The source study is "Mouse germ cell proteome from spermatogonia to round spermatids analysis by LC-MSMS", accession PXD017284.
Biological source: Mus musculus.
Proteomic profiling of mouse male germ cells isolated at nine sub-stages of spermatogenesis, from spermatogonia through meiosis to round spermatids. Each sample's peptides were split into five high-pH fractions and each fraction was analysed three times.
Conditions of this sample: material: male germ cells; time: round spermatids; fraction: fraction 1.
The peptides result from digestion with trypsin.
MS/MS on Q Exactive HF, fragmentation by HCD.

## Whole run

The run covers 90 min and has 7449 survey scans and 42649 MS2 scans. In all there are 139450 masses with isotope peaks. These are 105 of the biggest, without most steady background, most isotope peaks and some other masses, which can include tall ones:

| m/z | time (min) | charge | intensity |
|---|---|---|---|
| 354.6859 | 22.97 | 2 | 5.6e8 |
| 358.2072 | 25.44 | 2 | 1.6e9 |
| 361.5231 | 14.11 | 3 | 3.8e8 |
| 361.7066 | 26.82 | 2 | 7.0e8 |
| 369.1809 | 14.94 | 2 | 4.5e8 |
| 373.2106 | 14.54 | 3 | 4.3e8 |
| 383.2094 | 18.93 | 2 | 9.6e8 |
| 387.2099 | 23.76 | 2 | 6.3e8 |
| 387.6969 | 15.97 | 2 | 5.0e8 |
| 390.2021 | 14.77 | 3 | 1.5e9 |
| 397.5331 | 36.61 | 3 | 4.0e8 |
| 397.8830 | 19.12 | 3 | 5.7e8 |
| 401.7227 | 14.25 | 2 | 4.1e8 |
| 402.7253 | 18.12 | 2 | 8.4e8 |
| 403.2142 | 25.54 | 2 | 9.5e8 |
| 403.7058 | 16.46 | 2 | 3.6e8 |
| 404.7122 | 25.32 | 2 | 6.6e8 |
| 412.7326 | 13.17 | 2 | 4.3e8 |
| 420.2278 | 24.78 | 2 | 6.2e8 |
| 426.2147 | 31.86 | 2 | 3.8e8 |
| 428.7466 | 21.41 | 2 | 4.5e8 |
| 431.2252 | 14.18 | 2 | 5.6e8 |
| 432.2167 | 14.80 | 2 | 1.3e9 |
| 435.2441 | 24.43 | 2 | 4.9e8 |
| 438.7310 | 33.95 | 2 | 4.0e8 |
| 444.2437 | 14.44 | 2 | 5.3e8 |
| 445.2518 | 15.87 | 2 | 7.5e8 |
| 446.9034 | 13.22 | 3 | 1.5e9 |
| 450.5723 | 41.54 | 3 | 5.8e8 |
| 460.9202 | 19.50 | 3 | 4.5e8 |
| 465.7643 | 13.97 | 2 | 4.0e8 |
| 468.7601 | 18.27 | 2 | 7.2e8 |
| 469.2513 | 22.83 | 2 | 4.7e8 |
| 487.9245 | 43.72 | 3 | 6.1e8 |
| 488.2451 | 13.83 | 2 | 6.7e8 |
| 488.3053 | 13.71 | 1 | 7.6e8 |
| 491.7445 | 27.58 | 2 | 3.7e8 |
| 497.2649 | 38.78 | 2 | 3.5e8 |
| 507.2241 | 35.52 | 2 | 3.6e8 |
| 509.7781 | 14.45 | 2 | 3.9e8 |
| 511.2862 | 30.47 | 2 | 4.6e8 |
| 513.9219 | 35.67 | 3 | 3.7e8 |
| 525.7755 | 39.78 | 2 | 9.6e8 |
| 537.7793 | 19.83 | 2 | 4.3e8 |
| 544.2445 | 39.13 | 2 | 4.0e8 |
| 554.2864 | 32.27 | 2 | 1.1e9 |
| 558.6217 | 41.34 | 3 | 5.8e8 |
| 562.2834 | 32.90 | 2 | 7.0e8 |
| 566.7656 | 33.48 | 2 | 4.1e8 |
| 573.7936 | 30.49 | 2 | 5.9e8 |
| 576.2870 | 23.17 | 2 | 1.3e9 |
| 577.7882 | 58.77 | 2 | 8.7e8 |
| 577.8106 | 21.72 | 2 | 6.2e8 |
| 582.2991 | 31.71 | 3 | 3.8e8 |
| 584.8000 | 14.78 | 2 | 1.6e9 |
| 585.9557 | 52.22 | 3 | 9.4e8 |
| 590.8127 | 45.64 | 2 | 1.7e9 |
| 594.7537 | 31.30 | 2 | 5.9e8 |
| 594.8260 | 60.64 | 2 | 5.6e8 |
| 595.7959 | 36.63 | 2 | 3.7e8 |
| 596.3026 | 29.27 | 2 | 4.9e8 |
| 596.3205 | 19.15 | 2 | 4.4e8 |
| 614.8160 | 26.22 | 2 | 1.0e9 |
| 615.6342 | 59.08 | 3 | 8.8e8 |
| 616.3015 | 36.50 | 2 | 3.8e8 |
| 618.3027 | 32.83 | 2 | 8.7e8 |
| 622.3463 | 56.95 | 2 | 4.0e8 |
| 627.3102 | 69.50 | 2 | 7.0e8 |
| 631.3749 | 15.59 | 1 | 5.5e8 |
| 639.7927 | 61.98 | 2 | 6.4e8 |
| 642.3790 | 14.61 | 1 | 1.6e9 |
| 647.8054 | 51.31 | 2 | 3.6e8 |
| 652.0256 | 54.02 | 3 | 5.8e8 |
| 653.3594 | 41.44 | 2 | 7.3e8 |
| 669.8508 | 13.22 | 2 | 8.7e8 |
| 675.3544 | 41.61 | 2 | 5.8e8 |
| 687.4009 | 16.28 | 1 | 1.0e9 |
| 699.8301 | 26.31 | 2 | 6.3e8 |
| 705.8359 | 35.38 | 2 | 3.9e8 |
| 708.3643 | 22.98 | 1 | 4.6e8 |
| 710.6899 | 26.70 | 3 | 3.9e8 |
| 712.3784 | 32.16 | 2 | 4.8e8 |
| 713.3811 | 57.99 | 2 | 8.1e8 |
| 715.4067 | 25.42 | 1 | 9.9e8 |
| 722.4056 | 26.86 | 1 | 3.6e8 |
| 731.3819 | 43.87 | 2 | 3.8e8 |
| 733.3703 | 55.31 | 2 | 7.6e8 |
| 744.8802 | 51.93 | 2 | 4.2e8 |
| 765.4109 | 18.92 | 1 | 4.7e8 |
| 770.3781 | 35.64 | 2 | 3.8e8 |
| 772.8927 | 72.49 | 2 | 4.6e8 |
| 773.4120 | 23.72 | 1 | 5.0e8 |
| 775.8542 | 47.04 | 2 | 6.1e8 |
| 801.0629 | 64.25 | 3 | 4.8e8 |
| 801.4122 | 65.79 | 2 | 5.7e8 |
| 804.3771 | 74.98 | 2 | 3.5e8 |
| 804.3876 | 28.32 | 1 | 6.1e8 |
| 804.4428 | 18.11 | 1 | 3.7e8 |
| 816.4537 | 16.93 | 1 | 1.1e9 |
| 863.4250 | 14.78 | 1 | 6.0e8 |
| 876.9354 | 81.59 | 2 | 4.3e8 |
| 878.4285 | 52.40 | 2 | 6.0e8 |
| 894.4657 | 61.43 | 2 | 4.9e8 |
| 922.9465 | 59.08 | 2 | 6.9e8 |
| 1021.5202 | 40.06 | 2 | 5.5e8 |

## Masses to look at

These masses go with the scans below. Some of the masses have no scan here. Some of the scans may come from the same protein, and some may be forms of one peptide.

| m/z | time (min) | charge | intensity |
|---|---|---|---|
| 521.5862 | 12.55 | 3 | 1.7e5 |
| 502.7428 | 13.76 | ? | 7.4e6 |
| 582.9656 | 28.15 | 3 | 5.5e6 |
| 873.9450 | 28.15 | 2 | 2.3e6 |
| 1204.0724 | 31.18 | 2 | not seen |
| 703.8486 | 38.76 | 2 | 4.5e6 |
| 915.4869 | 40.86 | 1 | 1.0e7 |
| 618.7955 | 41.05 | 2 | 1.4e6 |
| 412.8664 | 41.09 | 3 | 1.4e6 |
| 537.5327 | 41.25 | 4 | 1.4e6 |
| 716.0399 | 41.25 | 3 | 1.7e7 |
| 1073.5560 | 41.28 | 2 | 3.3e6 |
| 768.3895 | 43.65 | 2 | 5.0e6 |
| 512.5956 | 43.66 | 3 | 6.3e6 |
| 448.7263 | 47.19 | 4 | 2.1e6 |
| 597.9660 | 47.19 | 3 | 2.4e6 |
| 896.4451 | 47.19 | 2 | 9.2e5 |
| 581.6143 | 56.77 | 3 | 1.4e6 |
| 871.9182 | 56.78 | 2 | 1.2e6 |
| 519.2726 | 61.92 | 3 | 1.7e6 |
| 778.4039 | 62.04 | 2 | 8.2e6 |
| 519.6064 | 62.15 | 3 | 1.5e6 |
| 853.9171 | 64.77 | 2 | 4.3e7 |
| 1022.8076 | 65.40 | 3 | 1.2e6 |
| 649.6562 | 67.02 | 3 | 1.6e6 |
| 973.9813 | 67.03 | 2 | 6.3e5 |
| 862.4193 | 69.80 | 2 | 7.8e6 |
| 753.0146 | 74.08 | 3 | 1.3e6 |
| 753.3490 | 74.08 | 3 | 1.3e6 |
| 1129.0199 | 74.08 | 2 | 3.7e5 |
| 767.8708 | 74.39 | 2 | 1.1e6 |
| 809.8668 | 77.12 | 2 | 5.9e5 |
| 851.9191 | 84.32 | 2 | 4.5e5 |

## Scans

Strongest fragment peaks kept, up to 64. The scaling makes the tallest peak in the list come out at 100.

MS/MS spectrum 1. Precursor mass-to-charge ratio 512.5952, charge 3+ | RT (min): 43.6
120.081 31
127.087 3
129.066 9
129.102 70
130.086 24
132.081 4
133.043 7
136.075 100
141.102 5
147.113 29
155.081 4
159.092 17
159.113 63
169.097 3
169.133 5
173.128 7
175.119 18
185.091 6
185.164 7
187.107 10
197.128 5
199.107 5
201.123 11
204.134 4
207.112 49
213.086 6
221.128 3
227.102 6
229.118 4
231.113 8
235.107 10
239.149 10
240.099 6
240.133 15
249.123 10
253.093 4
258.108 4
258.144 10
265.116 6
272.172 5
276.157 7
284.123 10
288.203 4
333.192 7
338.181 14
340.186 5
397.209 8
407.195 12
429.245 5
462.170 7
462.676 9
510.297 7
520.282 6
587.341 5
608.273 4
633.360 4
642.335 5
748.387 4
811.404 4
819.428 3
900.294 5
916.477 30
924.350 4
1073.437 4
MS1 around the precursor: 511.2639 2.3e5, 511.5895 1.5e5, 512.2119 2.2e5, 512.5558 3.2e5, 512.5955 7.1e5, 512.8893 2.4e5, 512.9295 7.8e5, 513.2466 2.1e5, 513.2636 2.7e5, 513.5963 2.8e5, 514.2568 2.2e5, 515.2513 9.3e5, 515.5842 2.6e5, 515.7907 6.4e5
Ions assigned: y1 +K = 147.113, y2 +E = 276.157, y3 +M = 407.195, y4 +L = 520.282, y5 +L = 633.360, y6 +D = 748.387, y7 +A = 819.428, y8 +P = 916.477, b2 +AY = 235.107, y1-H2O = 129.102, y1-NH3 = 130.086, y2-H2O = 258.144, y11-H2O^2+ = 642.335, a2 = 207.112, internal-PAD = 284.123, internal-PADL = 397.209, imm(Y) = 136.075
Suggested sequence: AYEQKPADLLMEK, probability 99%

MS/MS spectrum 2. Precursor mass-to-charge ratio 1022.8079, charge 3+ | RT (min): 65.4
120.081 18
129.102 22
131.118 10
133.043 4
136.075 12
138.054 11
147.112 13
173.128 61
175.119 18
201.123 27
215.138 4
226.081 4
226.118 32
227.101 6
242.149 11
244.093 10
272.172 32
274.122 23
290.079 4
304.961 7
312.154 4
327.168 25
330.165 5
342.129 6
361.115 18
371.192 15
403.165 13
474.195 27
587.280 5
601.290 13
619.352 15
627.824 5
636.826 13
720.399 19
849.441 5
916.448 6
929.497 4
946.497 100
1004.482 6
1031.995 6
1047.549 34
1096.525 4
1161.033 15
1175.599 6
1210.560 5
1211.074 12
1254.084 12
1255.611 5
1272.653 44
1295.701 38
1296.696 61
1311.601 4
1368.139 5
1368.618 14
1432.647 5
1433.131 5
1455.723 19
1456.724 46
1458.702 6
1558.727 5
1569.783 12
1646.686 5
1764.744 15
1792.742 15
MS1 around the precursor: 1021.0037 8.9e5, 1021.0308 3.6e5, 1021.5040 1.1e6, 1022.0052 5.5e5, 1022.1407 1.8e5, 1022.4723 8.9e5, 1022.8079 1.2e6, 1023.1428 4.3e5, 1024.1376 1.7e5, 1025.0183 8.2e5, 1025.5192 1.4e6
Ions assigned: y1 +R = 175.119, y5 = 619.352, y6 +T = 720.399, y7 +E = 849.441, y8 +P = 946.497, y9 +T = 1047.549, y10 +Q = 1175.599, y11 +P = 1272.653, y11^2+ = 636.826, y17^2+ = 1031.995, y18^2+ +E = 1096.525, y19^2+ +E = 1161.033, y20^2+ +V = 1210.560, y21^2+ +S = 1254.084, y23^2+ +NN = 1368.139, y24^2+ +E = 1432.647, b2 +SI = 201.123, b3 +E = 330.165, b15 = 1792.742, y11-NH3 = 1255.611, y11-H2O^2+ = 627.824, b3-H2O = 312.154, a2 = 173.128, internal-EN-H2O = 226.081, internal-PQ = 226.118, internal-PE = 227.101, internal-EN = 244.093, internal-PQT = 327.168, imm(F) = 120.081
Suggested sequence: SIENNSVEEERDENFPQTPETPSFLR selected as M+2, probability 80%; or SIENN[Deamidated]SVEEERDENFPQTPETPSFLR selected as M+1, probability 15%

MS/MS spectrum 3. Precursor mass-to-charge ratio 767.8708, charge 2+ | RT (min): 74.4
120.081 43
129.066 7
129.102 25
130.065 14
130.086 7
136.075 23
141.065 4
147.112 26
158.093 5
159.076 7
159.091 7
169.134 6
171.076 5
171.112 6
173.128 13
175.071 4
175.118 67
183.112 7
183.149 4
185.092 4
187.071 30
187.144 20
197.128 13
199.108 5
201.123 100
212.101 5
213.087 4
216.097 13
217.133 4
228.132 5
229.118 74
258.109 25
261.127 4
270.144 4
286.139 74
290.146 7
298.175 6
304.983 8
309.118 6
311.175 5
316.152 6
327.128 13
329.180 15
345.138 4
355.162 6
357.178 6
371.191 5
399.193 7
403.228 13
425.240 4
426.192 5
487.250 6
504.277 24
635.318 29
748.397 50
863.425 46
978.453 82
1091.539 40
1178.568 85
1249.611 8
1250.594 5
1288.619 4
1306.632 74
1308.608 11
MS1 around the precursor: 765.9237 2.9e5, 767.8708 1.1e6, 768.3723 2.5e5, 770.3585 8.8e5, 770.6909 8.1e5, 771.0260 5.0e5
Ions assigned: y1 +R = 175.118, y2 +D = 290.146, y3 +L = 403.228, y4 +T = 504.277, y5 +M = 635.318, y6 +L = 748.397, y7 +D = 863.425, y8 +D = 978.453, y9 +L = 1091.539, y10 +S = 1178.568, y11 +A = 1249.611, y12 +G = 1306.632, b2 +VE = 229.118, b3 +G = 286.139, b4 +A = 357.178, y1-NH3 = 158.093, y4-NH3 = 487.250, y12-H2O = 1288.619, b5-H2O = 426.192, a2 = 201.123, a4 = 329.180, internal-GA = 129.066, internal-AS-H2O = 141.065, internal-AS = 159.076, internal-EG = 187.071, internal-GAS = 216.097, internal-EGA = 258.109, internal-SLD = 316.152, internal-EGAS = 345.138
Suggested sequence: VEGASLDDLMTLDR, probability 99%

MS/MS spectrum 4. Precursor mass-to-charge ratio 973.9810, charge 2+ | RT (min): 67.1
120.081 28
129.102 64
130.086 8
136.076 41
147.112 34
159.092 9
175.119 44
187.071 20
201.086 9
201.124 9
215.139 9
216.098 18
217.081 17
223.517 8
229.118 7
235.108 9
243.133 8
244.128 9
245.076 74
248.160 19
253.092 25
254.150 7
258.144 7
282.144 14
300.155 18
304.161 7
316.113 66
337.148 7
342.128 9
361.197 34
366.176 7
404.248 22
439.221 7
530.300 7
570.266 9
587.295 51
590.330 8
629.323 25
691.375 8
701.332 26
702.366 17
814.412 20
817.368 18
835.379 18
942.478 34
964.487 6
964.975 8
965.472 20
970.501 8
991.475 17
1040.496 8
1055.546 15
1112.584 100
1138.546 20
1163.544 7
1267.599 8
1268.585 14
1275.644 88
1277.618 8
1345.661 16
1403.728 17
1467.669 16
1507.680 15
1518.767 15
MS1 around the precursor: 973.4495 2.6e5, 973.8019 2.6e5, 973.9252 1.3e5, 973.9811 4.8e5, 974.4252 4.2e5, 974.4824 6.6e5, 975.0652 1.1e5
Ions assigned: y1 +R = 175.119, y2 +W = 361.197, y4 +PE = 587.295, y5 +N = 701.332, y6 +L = 814.412, y7 +Q = 942.478, y8 +L = 1055.546, y9 +G = 1112.584, y10 +Y = 1275.644, y11 +K = 1403.728, y11^2+ = 702.366, y12 +D = 1518.767, b2 +EG = 187.071, b3 +L = 300.155, b7 = 835.379, y4-NH3 = 570.266, y10-H2O^2+ = 629.323, b3-H2O = 282.144, b7-H2O = 817.368, precursor-H2O^2+ = 964.975, precursor-NH3^2+ = 965.472, internal-LE-CO = 215.139, internal-ED-CO = 217.081, internal-LE = 243.133, internal-DK = 244.128, internal-ED = 245.076, imm(Y) = 136.076, imm(W) = 159.092
Suggested sequence: EGLEDKYGLQLNPEWR, probability 99%

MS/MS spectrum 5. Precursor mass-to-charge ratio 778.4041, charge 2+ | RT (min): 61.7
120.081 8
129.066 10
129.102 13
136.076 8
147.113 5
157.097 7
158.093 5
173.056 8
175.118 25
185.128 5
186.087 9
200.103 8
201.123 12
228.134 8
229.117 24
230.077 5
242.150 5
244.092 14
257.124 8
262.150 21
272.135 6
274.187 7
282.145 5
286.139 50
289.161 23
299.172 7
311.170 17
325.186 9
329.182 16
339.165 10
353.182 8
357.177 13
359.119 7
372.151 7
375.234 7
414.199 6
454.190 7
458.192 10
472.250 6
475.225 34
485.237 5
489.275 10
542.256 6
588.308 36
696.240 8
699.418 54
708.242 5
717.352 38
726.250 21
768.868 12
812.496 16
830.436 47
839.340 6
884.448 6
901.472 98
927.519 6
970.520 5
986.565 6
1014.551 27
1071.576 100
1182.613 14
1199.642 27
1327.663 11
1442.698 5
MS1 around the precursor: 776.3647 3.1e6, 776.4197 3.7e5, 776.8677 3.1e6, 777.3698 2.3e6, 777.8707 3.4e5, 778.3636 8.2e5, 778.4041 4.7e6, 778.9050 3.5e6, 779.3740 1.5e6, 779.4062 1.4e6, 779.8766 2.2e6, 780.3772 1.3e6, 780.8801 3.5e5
Ions assigned: y1 +R = 175.118, y2 +N = 289.161, y4 +GE = 475.225, y5 +I = 588.308, y6 +E = 717.352, y7 +L = 830.436, y8 +A = 901.472, y9 +L = 1014.551, y10 +G = 1071.576, y11 +Q = 1199.642, b2 +LD = 229.117, b3 +G = 286.139, b4 +A = 357.177, b5 +Q = 485.237, b6 +G = 542.256, y1-NH3 = 158.093, y2-NH3 = 272.135, y8-NH3 = 884.448, y11-NH3 = 1182.613, b4-H2O = 339.165, a2 = 201.123, a4 = 329.182, internal-GA = 129.066, internal-DG = 173.056, internal-LA = 185.128, internal-QG = 186.087, internal-AQ = 200.103, internal-GLA = 242.150, internal-EN = 244.092, internal-GAQ = 257.124, internal-QGL = 299.172, internal-DGAQ = 372.151, internal-IGEN = 414.199
Suggested sequence: LDGAQGLALEIGENR, probability 99%

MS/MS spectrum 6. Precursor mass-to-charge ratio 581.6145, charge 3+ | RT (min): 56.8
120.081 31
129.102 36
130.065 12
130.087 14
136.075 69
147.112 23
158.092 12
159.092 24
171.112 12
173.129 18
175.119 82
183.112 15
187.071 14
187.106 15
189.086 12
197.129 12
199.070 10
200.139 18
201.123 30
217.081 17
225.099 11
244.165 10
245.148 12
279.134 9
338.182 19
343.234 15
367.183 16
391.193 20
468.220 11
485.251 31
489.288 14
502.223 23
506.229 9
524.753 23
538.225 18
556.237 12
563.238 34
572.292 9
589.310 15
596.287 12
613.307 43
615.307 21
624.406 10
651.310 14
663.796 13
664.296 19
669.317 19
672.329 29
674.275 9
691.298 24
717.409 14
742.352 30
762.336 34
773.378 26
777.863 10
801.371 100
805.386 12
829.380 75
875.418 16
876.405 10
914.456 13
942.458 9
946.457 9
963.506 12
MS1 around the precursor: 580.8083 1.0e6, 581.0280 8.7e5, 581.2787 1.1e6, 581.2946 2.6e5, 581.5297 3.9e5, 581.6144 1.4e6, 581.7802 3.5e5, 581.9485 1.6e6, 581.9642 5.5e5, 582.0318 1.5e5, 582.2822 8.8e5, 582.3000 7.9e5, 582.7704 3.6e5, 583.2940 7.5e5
Ions assigned: y1 +R = 175.119, y2 +Y = 338.182, y3 +F = 485.251, y4 +Q = 613.307, y5 +E = 742.352, y6 +S = 829.380, y7 +L = 942.458, b4 = 502.223, b5 +L = 615.307, b6 +G = 672.329, b7 +E = 801.371, b8 +L = 914.456, y1-NH3 = 158.092, y3-NH3 = 468.220, y4-NH3 = 596.287, a7 = 773.378, internal-LG = 171.112, internal-GE = 187.071, internal-SE-CO = 189.086, internal-SE-H2O = 199.070, internal-SE = 217.081, imm(F) = 120.081, imm(Y) = 136.075
Suggested sequence: SREELGELSEQFYR, probability 99%
Probable co-eluting peptide: VTIANADLALAQGDTDR, charge 3, m/z 581.97; its peaks: b2 = 201.123, y3 = 391.193, y5 = 563.238, y6 = 691.298, y7 = 762.336, y8 = 875.418, y9 = 946.457

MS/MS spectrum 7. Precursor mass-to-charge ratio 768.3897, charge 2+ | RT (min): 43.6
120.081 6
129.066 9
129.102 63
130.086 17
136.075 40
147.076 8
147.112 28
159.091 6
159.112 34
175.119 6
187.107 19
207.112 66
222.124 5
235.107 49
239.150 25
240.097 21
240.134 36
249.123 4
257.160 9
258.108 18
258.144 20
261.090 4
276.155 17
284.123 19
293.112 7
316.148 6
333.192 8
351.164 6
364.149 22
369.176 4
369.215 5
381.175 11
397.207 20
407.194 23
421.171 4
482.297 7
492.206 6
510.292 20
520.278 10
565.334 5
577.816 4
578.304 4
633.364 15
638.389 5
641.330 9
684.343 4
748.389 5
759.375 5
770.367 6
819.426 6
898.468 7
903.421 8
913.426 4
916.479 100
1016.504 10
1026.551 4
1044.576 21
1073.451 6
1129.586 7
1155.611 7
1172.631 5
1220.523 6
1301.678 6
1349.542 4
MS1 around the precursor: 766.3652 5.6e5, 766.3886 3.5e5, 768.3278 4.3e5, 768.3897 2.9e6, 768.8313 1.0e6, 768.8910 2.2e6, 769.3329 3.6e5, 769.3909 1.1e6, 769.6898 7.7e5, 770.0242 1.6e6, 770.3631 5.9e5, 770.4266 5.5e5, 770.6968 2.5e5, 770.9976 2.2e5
The same neutral mass as scan 1, at another charge and at about the same time. The peaks in common include scan 1's y1, y2, y3, y4, y5, y6, y7 and y8.
Ions assigned: y1 +K = 147.112, y2 +E = 276.155, y3 +M = 407.194, y4 +L = 520.278, y5 +L = 633.364, y6 +D = 748.389, y7 +A = 819.426, y8 +P = 916.479, y9 +K = 1044.576, y10 +Q = 1172.631, y11 +E = 1301.678, b2 +AY = 235.107, b3 +E = 364.149, b4 +Q = 492.206, b8 = 903.421, b9 +L = 1016.504, b10 +L = 1129.586, y1-H2O = 129.102, y1-NH3 = 130.086, y2-H2O = 258.144, y8-H2O = 898.468, y10-NH3 = 1155.611, y10-H2O^2+ = 577.816, y10-NH3^2+ = 578.304, a2 = 207.112, internal-EQ-H2O = 240.097, internal-QK = 257.160, internal-EQ = 258.108, internal-ME = 261.090, internal-PAD = 284.123, internal-YE = 293.112, internal-PADL = 397.207, internal-YEQ = 421.171, internal-PADLL = 510.292, internal-PADLLM = 641.330, imm(Y) = 136.075
Suggested sequence: AYEQKPADLLMEK, probability 99%

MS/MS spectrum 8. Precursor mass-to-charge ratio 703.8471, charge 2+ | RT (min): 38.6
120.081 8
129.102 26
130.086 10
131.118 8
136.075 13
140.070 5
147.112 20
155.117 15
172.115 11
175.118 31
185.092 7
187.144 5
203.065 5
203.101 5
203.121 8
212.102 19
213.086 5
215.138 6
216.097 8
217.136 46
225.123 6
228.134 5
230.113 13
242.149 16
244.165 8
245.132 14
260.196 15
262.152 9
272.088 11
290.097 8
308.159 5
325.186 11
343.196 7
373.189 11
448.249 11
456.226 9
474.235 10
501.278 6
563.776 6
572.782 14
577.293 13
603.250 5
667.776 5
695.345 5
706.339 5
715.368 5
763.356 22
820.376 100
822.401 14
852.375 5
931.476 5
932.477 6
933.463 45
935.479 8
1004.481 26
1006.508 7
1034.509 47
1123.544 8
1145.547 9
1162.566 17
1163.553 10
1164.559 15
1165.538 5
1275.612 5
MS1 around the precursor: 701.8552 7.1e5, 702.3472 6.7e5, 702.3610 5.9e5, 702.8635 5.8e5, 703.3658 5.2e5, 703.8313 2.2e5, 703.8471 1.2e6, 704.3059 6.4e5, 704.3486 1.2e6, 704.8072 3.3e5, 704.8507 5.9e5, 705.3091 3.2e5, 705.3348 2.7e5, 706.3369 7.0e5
Ions assigned: y1 +R = 175.118, y2 +S = 262.152, y4 +SV = 448.249, y5 +E = 577.293, y6 +E = 706.339, y7 +G = 763.356, y8 +G = 820.376, y9 +L = 933.463, y10 +T = 1034.509, y11 +Q = 1162.566, b2 +ML = 245.132, b3 +Q = 373.189, b4 +T = 474.235, b11 = 1145.547, y11-H2O^2+ = 572.782, b4-H2O = 456.226, a2 = 217.136, internal-TL-CO = 187.144, internal-QT-H2O = 212.102, internal-TL = 215.138, internal-LGG = 228.134, internal-QT = 230.113, internal-LQ = 242.149, internal-LQT-H2O = 325.186, internal-LQT = 343.196
Suggested sequence: MLQTLGGEESVSR, probability 99%

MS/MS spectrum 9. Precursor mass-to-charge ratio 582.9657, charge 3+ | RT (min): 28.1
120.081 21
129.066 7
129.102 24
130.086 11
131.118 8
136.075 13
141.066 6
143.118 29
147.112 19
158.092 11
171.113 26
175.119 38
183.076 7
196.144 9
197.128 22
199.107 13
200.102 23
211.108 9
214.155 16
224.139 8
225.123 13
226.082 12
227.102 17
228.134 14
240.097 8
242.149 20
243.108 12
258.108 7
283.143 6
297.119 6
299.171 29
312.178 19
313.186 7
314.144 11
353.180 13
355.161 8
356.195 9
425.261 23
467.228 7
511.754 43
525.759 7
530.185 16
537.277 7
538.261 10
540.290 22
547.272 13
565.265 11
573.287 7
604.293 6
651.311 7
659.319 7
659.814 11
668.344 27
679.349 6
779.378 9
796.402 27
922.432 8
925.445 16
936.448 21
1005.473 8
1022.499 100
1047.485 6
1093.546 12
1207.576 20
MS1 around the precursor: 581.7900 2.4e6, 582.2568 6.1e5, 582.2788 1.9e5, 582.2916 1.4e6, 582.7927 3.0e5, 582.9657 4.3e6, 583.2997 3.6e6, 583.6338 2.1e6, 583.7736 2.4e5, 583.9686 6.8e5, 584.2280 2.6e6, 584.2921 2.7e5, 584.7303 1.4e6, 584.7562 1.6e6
Ions assigned: y1 +R = 175.119, y2 +H = 312.178, y3 +L = 425.261, y4 +D = 540.290, y5 +Q = 668.344, y6 +Q = 796.402, y7 +E = 925.445, y8 +P = 1022.499, y8^2+ = 511.754, y9 +A = 1093.546, y9^2+ = 547.272, y10 +N = 1207.576, y10^2+ = 604.293, b2 +VA = 171.113, b3 +Q = 299.171, y1-NH3 = 158.092, y6-NH3 = 779.378, y8-NH3 = 1005.473, y11-H2O^2+ = 659.319, y11-NH3^2+ = 659.814, a2 = 143.118, internal-PE-CO = 199.107, internal-AQ = 200.102, internal-QL-CO = 214.155, internal-PE = 227.102, internal-EQ-H2O = 240.097, internal-QL = 242.149, internal-QN = 243.108, internal-EQ = 258.108, internal-AQL = 313.186, internal-QNA = 314.144, internal-PEQ = 355.161, internal-LQN = 356.195
Suggested sequence: VAQLQNAPEQQDLHR, probability 99%

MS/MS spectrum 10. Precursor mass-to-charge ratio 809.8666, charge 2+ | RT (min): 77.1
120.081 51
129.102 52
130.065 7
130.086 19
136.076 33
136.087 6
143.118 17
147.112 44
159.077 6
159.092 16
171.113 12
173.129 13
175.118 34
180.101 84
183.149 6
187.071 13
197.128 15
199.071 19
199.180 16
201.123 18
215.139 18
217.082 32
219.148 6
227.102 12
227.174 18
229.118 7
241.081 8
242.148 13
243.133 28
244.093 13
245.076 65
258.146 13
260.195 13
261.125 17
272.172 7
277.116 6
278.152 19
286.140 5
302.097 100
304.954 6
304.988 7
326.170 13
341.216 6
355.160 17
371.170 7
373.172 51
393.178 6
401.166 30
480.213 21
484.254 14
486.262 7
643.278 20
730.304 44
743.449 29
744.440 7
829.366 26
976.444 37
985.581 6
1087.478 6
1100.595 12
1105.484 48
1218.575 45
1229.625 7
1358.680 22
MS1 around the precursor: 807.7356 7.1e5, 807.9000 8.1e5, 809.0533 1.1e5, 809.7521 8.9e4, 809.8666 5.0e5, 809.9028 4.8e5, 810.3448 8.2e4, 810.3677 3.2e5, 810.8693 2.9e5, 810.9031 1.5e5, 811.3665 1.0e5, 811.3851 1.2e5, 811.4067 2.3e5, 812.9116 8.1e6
Ions assigned: y1 +K = 147.112, y2 +M = 278.152, y3 +D = 393.178, y4 +S = 480.213, y5 +Y = 643.278, y6 +S = 730.304, y7 +V = 829.366, y9 +EF = 1105.484, y10 +I = 1218.575, b2 +N[Deamidated]E = 245.076, b3 +G = 302.097, b4 +V = 401.166, y1-H2O = 129.102, y1-NH3 = 130.086, y2-NH3 = 261.125, y9-H2O = 1087.478, a2 = 217.082, a4 = 373.172, internal-EG-CO = 159.077, internal-EG = 187.071, internal-IE-CO = 215.139, internal-IE = 243.133, internal-EF = 277.116, internal-EGV = 286.140, imm(F) = 120.081, imm(Y) = 136.076
Suggested sequence: N[Deamidated]EGVIEFVSYSDMK, probability 98%

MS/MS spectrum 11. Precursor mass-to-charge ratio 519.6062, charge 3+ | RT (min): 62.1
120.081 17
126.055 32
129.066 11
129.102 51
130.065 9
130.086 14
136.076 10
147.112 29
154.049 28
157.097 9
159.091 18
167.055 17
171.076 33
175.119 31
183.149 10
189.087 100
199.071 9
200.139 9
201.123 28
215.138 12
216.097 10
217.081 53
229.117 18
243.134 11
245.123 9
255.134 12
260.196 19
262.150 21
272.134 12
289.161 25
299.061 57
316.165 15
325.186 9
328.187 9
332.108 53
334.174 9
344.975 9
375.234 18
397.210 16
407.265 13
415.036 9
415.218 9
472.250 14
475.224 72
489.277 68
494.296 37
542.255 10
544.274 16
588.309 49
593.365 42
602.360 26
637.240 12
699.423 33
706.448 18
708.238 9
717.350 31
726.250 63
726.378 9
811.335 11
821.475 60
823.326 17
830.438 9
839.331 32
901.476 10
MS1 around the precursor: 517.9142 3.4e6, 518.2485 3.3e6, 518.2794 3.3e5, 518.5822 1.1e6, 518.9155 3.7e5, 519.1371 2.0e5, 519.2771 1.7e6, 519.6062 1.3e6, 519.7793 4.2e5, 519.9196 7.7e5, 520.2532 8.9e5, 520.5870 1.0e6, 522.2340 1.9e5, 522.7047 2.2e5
Ions assigned: y1 +R = 175.119, y2 +N = 289.161, y4 +GE = 475.224, y5 +I = 588.309, y6 +E = 717.350, y7 +L = 830.438, y8 +A = 901.476, b2 +LD = 229.117, b6 = 542.255, b8 +LA = 726.378, y2-NH3 = 272.134, a2 = 201.123
Suggested sequence: LDGAQGLALEIGENR selected as M+1, probability 99%

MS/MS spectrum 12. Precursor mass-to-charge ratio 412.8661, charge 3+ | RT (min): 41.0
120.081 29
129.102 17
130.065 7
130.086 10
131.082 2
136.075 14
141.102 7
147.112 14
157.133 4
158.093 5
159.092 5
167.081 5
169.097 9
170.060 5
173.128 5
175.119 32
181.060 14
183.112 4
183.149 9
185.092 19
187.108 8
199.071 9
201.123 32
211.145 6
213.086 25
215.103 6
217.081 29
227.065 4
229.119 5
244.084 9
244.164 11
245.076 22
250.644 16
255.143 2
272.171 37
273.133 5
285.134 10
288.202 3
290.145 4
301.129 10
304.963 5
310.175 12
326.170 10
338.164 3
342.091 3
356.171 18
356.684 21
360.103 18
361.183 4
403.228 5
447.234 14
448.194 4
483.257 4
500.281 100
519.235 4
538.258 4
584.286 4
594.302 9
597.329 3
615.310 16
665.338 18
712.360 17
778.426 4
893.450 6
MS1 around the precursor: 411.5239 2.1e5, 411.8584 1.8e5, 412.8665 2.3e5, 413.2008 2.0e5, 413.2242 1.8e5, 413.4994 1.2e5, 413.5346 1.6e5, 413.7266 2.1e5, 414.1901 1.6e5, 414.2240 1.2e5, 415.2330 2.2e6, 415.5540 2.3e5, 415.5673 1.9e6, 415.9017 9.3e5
Ions assigned: y1 +K = 147.112, y2 +Y = 310.175, y3 +H = 447.234, y4 +F = 594.302, y5 +A = 665.338, y6 +I = 778.426, y7 +D = 893.450, b2 +VD = 215.103, y1-H2O = 129.102, y1-NH3 = 130.086, a2 = 187.108, imm(F) = 120.081, imm(Y) = 136.075
Suggested sequence: VDEDIAFHYK, probability 99%

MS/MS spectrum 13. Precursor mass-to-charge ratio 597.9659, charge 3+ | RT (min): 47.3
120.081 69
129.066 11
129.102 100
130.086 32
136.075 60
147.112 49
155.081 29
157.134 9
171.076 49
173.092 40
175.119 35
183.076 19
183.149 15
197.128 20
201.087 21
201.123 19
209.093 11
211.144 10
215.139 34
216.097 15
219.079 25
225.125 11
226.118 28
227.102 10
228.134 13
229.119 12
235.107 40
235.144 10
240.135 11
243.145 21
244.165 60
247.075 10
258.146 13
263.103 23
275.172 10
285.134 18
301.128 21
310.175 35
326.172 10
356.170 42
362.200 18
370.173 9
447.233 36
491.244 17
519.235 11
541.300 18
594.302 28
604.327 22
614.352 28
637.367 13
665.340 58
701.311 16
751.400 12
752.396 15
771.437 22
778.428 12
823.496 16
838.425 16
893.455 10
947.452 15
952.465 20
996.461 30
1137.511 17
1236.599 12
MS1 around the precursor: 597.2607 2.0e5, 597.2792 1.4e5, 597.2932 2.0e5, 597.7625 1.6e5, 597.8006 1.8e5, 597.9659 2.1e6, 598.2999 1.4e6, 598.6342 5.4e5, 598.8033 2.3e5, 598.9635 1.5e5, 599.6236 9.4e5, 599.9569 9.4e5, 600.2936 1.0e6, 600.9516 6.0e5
Against scan 12, this peptide measures about 555.30 Da heavier. The peaks in common include that scan's y1, y2, y3, y4, y5, y6 and y7.
Ions assigned: y1 +K = 147.112, y2 +Y = 310.175, y3 +H = 447.233, y4 +F = 594.302, y5 +A = 665.340, y6 +I = 778.428, y7 +D = 893.455, y9 +DE = 1137.511, y10 +V = 1236.599, b2 +EA = 201.087, y1-H2O = 129.102, y1-NH3 = 130.086, b2-H2O = 183.076, b6-H2O = 637.367, b7-H2O = 752.396, b9-H2O = 996.461, a2 = 173.092, internal-AFH = 356.170, internal-AFHY = 519.235, imm(F) = 120.081, imm(Y) = 136.075
Suggested sequence: EAINKVDEDIAFHYK, probability 99%

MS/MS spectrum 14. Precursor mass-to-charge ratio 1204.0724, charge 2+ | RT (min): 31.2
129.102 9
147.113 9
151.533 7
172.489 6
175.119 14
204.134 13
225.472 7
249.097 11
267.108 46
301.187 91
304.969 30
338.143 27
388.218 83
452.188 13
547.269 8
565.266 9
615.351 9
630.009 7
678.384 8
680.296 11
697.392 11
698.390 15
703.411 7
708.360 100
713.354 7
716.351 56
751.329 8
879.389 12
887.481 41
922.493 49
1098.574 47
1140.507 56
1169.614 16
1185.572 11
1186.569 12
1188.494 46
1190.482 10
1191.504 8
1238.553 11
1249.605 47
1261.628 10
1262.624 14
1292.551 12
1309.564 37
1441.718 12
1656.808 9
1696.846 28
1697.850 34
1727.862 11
Ions assigned: y1 +K = 147.113, y2 +G = 204.134, y3 +P = 301.187, y4 +S = 388.218, y7 +TTI = 703.411, y9 +PS = 887.481, y11 +PN = 1098.574, y12 +A = 1169.614, y15 +GSQ = 1441.718, y17 +QS = 1656.808, y18 +A = 1727.862, b2 +EH = 267.108, b3 +A = 338.143, b4 +N = 452.188, b5 +I = 565.266, b6 +D = 680.296, b7 +A = 751.329, b8 +Q = 879.389, b12 = 1238.553, b13 +A = 1309.564, y1-H2O = 129.102, b2-H2O = 249.097, b5-H2O = 547.269, b13-NH3 = 1292.551
Suggested sequence: EHANIDAQSGSQAPNPSTTISPGK, probability 99%

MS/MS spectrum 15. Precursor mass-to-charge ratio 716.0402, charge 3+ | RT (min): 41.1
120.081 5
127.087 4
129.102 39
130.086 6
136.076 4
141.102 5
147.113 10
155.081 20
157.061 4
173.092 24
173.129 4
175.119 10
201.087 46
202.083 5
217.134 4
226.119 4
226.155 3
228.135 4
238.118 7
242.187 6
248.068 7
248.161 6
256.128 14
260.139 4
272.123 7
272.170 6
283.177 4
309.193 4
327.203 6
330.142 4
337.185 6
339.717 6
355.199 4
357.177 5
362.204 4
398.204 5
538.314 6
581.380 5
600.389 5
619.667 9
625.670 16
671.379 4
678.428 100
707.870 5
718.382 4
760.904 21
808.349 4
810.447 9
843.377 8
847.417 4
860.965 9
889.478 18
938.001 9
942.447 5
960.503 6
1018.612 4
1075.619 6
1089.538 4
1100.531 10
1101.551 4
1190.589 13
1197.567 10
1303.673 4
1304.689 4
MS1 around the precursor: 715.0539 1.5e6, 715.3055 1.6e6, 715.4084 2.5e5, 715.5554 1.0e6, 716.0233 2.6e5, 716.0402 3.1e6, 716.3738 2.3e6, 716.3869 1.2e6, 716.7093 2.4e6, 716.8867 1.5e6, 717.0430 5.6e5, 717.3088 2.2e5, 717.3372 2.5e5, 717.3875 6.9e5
Ions assigned: y1 +R = 175.119, y2 +P = 272.170, y5 +PVL = 581.380, y6 +P = 678.428, y6^2+ = 339.717, y9 +PKD = 1018.612, y10 +G = 1075.619, y10^2+ = 538.314, y15^2+ = 760.904, y16^2+ +V = 810.447, y17^2+ +T = 860.965, y18^2+ +G = 889.478, y19^2+ +P = 938.001, y19^3+ = 625.670, b2 +AE = 201.087, b3 +A = 272.123, b11 = 942.447, a2 = 173.092, internal-PG-CO = 127.087, internal-PG = 155.081, internal-APG = 226.119, internal-PK = 226.155, internal-PGT-H2O = 238.118, internal-PGT = 256.128, internal-GPK = 283.177, internal-PGTV = 355.199, internal-GPKD = 398.204
Suggested sequence: AEAPGTVSSAAEGPKDPPVLPR, probability 99%

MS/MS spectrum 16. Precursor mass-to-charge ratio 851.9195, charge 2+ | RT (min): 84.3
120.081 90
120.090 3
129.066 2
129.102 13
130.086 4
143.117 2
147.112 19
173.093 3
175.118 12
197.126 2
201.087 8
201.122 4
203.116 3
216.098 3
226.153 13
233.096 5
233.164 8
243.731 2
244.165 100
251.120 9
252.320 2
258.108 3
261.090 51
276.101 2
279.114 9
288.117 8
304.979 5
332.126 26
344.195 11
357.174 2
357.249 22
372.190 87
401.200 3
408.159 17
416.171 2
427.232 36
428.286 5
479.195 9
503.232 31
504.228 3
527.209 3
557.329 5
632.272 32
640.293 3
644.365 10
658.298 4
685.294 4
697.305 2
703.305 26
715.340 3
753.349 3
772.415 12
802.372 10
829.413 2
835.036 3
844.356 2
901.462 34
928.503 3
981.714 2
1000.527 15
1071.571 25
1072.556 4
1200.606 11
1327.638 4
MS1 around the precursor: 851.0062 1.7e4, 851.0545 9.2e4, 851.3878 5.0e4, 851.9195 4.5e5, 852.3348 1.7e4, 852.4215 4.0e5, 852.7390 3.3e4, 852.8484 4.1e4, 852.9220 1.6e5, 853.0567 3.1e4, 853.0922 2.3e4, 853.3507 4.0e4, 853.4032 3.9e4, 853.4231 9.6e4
Ions assigned: y1 +K = 147.112, y2 +P = 244.165, y3 +L = 357.249, y4 +A = 428.286, y5 +E = 557.329, y6 +S = 644.365, y7 +Q = 772.415, y8 +E = 901.462, y9 +V = 1000.527, y10 +A = 1071.571, y11 +E = 1200.606, b3 +[Gln->pyro-Glu]-QLF = 372.190, b4 +M = 503.232, b5 +E = 632.272, b6 +A = 703.305, b7 +V = 802.372, y1-H2O = 129.102, y1-NH3 = 130.086, y2-H2O = 226.153, b6-H2O = 685.294, a2 = 197.126, a3 = 344.195, internal-EA-CO = 173.093, internal-EA = 201.087, internal-QS = 216.098, internal-ME-CO = 233.096, internal-FM-CO = 251.120, internal-EQ = 258.108, internal-ME = 261.090, internal-FM = 279.114, internal-SEA = 288.117, internal-MEA = 332.126, internal-VEQ = 357.174, internal-SEAL = 401.200, internal-FME = 408.159, internal-FMEA = 479.195, imm(F) = 120.081
Suggested sequence: [Gln->pyro-Glu]-QLFMEAVEQSEALPK, probability 99%

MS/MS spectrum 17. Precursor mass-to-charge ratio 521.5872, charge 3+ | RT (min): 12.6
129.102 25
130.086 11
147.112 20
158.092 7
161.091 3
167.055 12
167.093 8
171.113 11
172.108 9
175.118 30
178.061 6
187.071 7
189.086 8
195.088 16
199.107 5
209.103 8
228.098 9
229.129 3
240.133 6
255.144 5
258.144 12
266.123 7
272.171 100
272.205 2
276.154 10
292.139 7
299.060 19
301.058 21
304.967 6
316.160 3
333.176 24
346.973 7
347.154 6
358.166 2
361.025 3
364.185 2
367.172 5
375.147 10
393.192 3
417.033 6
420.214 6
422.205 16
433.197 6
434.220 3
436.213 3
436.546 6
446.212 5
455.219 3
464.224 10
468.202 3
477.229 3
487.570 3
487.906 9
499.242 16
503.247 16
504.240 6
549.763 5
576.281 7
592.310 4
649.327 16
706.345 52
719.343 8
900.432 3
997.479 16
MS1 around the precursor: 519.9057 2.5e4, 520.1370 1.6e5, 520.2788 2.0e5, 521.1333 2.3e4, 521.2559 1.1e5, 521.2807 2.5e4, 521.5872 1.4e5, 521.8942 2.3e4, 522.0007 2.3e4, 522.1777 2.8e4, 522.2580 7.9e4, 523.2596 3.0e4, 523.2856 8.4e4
Ions assigned: no ion series assigned
Suggested sequence: no confident match

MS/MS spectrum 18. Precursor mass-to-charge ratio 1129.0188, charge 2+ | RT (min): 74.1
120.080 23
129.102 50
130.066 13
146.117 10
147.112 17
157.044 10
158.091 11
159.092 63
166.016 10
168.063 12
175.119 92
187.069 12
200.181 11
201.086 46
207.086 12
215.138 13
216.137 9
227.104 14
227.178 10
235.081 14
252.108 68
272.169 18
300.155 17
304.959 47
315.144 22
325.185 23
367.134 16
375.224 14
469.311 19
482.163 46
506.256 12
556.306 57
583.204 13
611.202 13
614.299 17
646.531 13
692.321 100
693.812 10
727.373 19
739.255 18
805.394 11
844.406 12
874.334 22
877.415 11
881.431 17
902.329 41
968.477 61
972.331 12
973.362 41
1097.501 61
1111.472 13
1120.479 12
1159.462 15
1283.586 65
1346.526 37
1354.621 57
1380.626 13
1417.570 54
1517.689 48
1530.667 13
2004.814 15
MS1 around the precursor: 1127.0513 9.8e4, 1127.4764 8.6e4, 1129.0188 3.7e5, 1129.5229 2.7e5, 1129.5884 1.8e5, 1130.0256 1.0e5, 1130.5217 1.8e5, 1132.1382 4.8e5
Ions assigned: y1 +K = 147.112, y3 +LD = 375.224, y4 +M = 506.256, y7 +NQE = 877.415, y11 = 1346.526, y12 +A = 1417.570, y13 +L = 1530.667, b2 +AE = 201.086, b3 +V = 300.155, b5 +WQ = 614.299, b6 +L = 727.373, b12 = 1380.626, y1-H2O = 129.102, y9-H2O = 1111.472, internal-HDN = 367.134, imm(W) = 159.092
Suggested sequence: AEVWQLLAGC[Carbamidomethyl]HDNQEMLDK, probability 99%

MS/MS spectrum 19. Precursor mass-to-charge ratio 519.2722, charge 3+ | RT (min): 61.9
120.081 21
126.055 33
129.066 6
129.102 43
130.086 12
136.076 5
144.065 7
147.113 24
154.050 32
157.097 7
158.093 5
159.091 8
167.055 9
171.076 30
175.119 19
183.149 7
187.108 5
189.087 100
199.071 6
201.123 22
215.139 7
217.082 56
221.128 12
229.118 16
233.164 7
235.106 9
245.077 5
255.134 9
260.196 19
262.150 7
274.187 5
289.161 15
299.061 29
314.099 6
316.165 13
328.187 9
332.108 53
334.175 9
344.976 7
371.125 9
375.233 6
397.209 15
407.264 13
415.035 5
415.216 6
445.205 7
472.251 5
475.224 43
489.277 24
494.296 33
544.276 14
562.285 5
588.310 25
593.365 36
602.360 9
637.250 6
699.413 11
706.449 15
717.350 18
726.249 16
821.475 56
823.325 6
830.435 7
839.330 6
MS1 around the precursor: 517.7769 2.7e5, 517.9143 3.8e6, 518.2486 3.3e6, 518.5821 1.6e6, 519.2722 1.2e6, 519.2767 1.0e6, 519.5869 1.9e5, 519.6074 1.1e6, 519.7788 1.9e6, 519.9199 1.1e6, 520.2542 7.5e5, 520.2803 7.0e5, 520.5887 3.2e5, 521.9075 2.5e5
The same neutral mass as scan 5, in a different charge state and at about the same time. Shared peaks include scan 5's b2, y1, y2, y4, y5, y6 and y7.
Ions assigned: y1 +R = 175.119, y2 +N = 289.161, y4 +GE = 475.224, y5 +I = 588.310, y6 +E = 717.350, y7 +L = 830.435, b2 +LD = 229.118, y1-NH3 = 158.093, a2 = 201.123
Suggested sequence: LDGAQGLALEIGENR, probability 99%

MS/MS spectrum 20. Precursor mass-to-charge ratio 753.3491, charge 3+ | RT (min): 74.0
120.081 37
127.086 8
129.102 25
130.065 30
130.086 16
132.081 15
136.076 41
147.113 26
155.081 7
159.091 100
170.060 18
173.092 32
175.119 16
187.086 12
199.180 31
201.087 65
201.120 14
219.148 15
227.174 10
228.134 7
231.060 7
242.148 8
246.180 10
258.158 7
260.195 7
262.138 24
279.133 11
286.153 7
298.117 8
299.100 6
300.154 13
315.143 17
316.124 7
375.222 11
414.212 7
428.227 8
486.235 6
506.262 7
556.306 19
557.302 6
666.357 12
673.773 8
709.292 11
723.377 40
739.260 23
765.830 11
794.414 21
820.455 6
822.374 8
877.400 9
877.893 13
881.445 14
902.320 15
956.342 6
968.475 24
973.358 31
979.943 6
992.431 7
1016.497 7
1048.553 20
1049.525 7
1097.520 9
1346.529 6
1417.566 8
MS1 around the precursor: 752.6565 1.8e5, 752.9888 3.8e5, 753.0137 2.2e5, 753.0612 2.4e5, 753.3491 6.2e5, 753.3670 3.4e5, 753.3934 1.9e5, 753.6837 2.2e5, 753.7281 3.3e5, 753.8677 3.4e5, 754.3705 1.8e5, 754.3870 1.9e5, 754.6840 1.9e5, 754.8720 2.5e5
Ions assigned: y1 +K = 147.113, y2 +D = 262.138, y3 +L = 375.222, y4 +M = 506.262, y7 +NQE = 877.400, y8 +D = 992.431, y11 +GC[Carbamidomethyl]H = 1346.529, y11^2+ = 673.773, y12 +A = 1417.566, y12^2+ = 709.292, y13^2+ +L = 765.830, y14^2+ +L = 822.374, b2 +AE = 201.087, b3 +V = 300.154, b4 +W = 486.235, y1-H2O = 129.102, y1-NH3 = 130.086, y15-NH3^2+ = 877.893, a2 = 173.092, internal-LAG = 242.148, internal-VWQ = 414.212, internal-WQL = 428.227, imm(W) = 159.091
Suggested sequence: AEVWQLLAGC[Carbamidomethyl]HDNQEMLDK selected as M+1, probability 99%

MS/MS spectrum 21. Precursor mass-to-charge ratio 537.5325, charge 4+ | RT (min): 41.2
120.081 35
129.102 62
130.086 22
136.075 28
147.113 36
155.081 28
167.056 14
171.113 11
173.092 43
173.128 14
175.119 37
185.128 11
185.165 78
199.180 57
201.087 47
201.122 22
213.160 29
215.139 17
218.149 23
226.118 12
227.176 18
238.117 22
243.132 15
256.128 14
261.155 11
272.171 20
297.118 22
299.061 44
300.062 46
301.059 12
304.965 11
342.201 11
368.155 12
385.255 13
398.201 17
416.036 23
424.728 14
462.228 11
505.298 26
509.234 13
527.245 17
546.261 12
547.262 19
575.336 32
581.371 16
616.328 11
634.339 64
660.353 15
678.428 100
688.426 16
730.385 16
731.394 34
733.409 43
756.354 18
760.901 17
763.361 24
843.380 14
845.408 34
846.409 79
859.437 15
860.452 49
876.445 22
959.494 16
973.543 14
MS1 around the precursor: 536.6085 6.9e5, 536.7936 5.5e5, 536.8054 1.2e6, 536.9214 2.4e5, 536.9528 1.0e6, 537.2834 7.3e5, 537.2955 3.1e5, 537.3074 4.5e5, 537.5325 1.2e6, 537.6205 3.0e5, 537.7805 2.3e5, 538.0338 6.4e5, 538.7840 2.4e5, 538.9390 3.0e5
Ions assigned: y1 +R = 175.119, y2 +P = 272.171, y3 +L = 385.255, y5 +PV = 581.371, y6 +P = 678.428, y15^2+ = 760.901, b2 +AE = 201.087, b6 = 527.245, b6-H2O = 509.234, a2 = 173.092
Suggested sequence: AEAPGTVSSAAEGPKDPPVLPR selected as M+1, probability 90%

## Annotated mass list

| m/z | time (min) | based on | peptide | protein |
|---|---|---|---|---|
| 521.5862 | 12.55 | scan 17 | unlabelled | - |
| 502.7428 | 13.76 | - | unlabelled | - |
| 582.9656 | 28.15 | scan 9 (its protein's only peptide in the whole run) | VAQLQNAPEQQDLHR | Tex19.2 (rests on one peptide) |
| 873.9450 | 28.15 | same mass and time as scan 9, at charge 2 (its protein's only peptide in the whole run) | VAQLQNAPEQQDLHR | Tex19.2 (rests on one peptide) |
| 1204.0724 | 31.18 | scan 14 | EHANIDAQSGSQAPNPSTTISPGK | Sirt2 |
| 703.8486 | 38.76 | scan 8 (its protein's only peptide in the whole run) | MLQTLGGEESVSR | Gtf3c5 (rests on one peptide) |
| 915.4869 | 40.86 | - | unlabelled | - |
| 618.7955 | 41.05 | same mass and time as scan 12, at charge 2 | VDEDIAFHYK | Six6os1 |
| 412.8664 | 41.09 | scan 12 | VDEDIAFHYK | Six6os1 |
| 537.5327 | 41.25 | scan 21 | AEAPGTVSSAAEGPKDPPVLPR selected as M+1 | Nudcd3 |
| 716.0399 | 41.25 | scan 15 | AEAPGTVSSAAEGPKDPPVLPR | Nudcd3 |
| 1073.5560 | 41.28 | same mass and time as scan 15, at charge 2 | AEAPGTVSSAAEGPKDPPVLPR | Nudcd3 |
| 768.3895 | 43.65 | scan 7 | AYEQKPADLLMEK | Ercc1 |
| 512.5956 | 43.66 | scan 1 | AYEQKPADLLMEK | Ercc1 |
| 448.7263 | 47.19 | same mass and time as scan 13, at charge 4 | EAINKVDEDIAFHYK | Six6os1 |
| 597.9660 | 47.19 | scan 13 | EAINKVDEDIAFHYK | Six6os1 |
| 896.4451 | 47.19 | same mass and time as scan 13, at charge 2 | EAINKVDEDIAFHYK | Six6os1 |
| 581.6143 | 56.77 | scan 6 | SREELGELSEQFYR | Lonp2 |
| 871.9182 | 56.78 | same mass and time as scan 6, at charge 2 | SREELGELSEQFYR | Lonp2 |
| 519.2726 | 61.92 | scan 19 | LDGAQGLALEIGENR | Pih1d1 |
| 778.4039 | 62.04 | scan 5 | LDGAQGLALEIGENR | Pih1d1 |
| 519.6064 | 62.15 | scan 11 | LDGAQGLALEIGENR selected as M+1 | Pih1d1 |
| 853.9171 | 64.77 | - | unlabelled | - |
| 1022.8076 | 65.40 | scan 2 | SIENNSVEEERDENFPQTPETPSFLR selected as M+2 (uncertain) | Six6os1 |
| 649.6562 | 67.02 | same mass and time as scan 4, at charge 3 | EGLEDKYGLQLNPEWR | Pih1d1 |
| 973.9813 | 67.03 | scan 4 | EGLEDKYGLQLNPEWR | Pih1d1 |
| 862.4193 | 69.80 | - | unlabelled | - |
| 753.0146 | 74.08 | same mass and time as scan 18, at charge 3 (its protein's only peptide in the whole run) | AEVWQLLAGC[Carbamidomethyl]HDNQEMLDK | Rabgap1l (rests on one peptide) |
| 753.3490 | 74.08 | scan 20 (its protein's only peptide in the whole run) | AEVWQLLAGC[Carbamidomethyl]HDNQEMLDK selected as M+1 | Rabgap1l (rests on one peptide) |
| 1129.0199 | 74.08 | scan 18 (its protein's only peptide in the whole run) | AEVWQLLAGC[Carbamidomethyl]HDNQEMLDK | Rabgap1l (rests on one peptide) |
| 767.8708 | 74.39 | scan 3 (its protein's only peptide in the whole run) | VEGASLDDLMTLDR | Caps2 (rests on one peptide) |
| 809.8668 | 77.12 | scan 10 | N[Deamidated]EGVIEFVSYSDMK | Srsf4 |
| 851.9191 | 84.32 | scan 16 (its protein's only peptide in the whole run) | [Gln->pyro-Glu]-QLFMEAVEQSEALPK | Tango2 (rests on one peptide) |

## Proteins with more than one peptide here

- Scans 2, 12 and 13: 3 peptides of Protein SIX6OS1 (Six6os1, Q9CTN5). These scans cover residues 53-67 and 395-420 of its 574 residues.
- Scans 4, 5, 11 and 19: 2 peptides of PIH1 domain-containing protein 1 (Pih1d1, Q9CQJ2). These scans cover residues 148-163 and 229-243 of its 290 residues.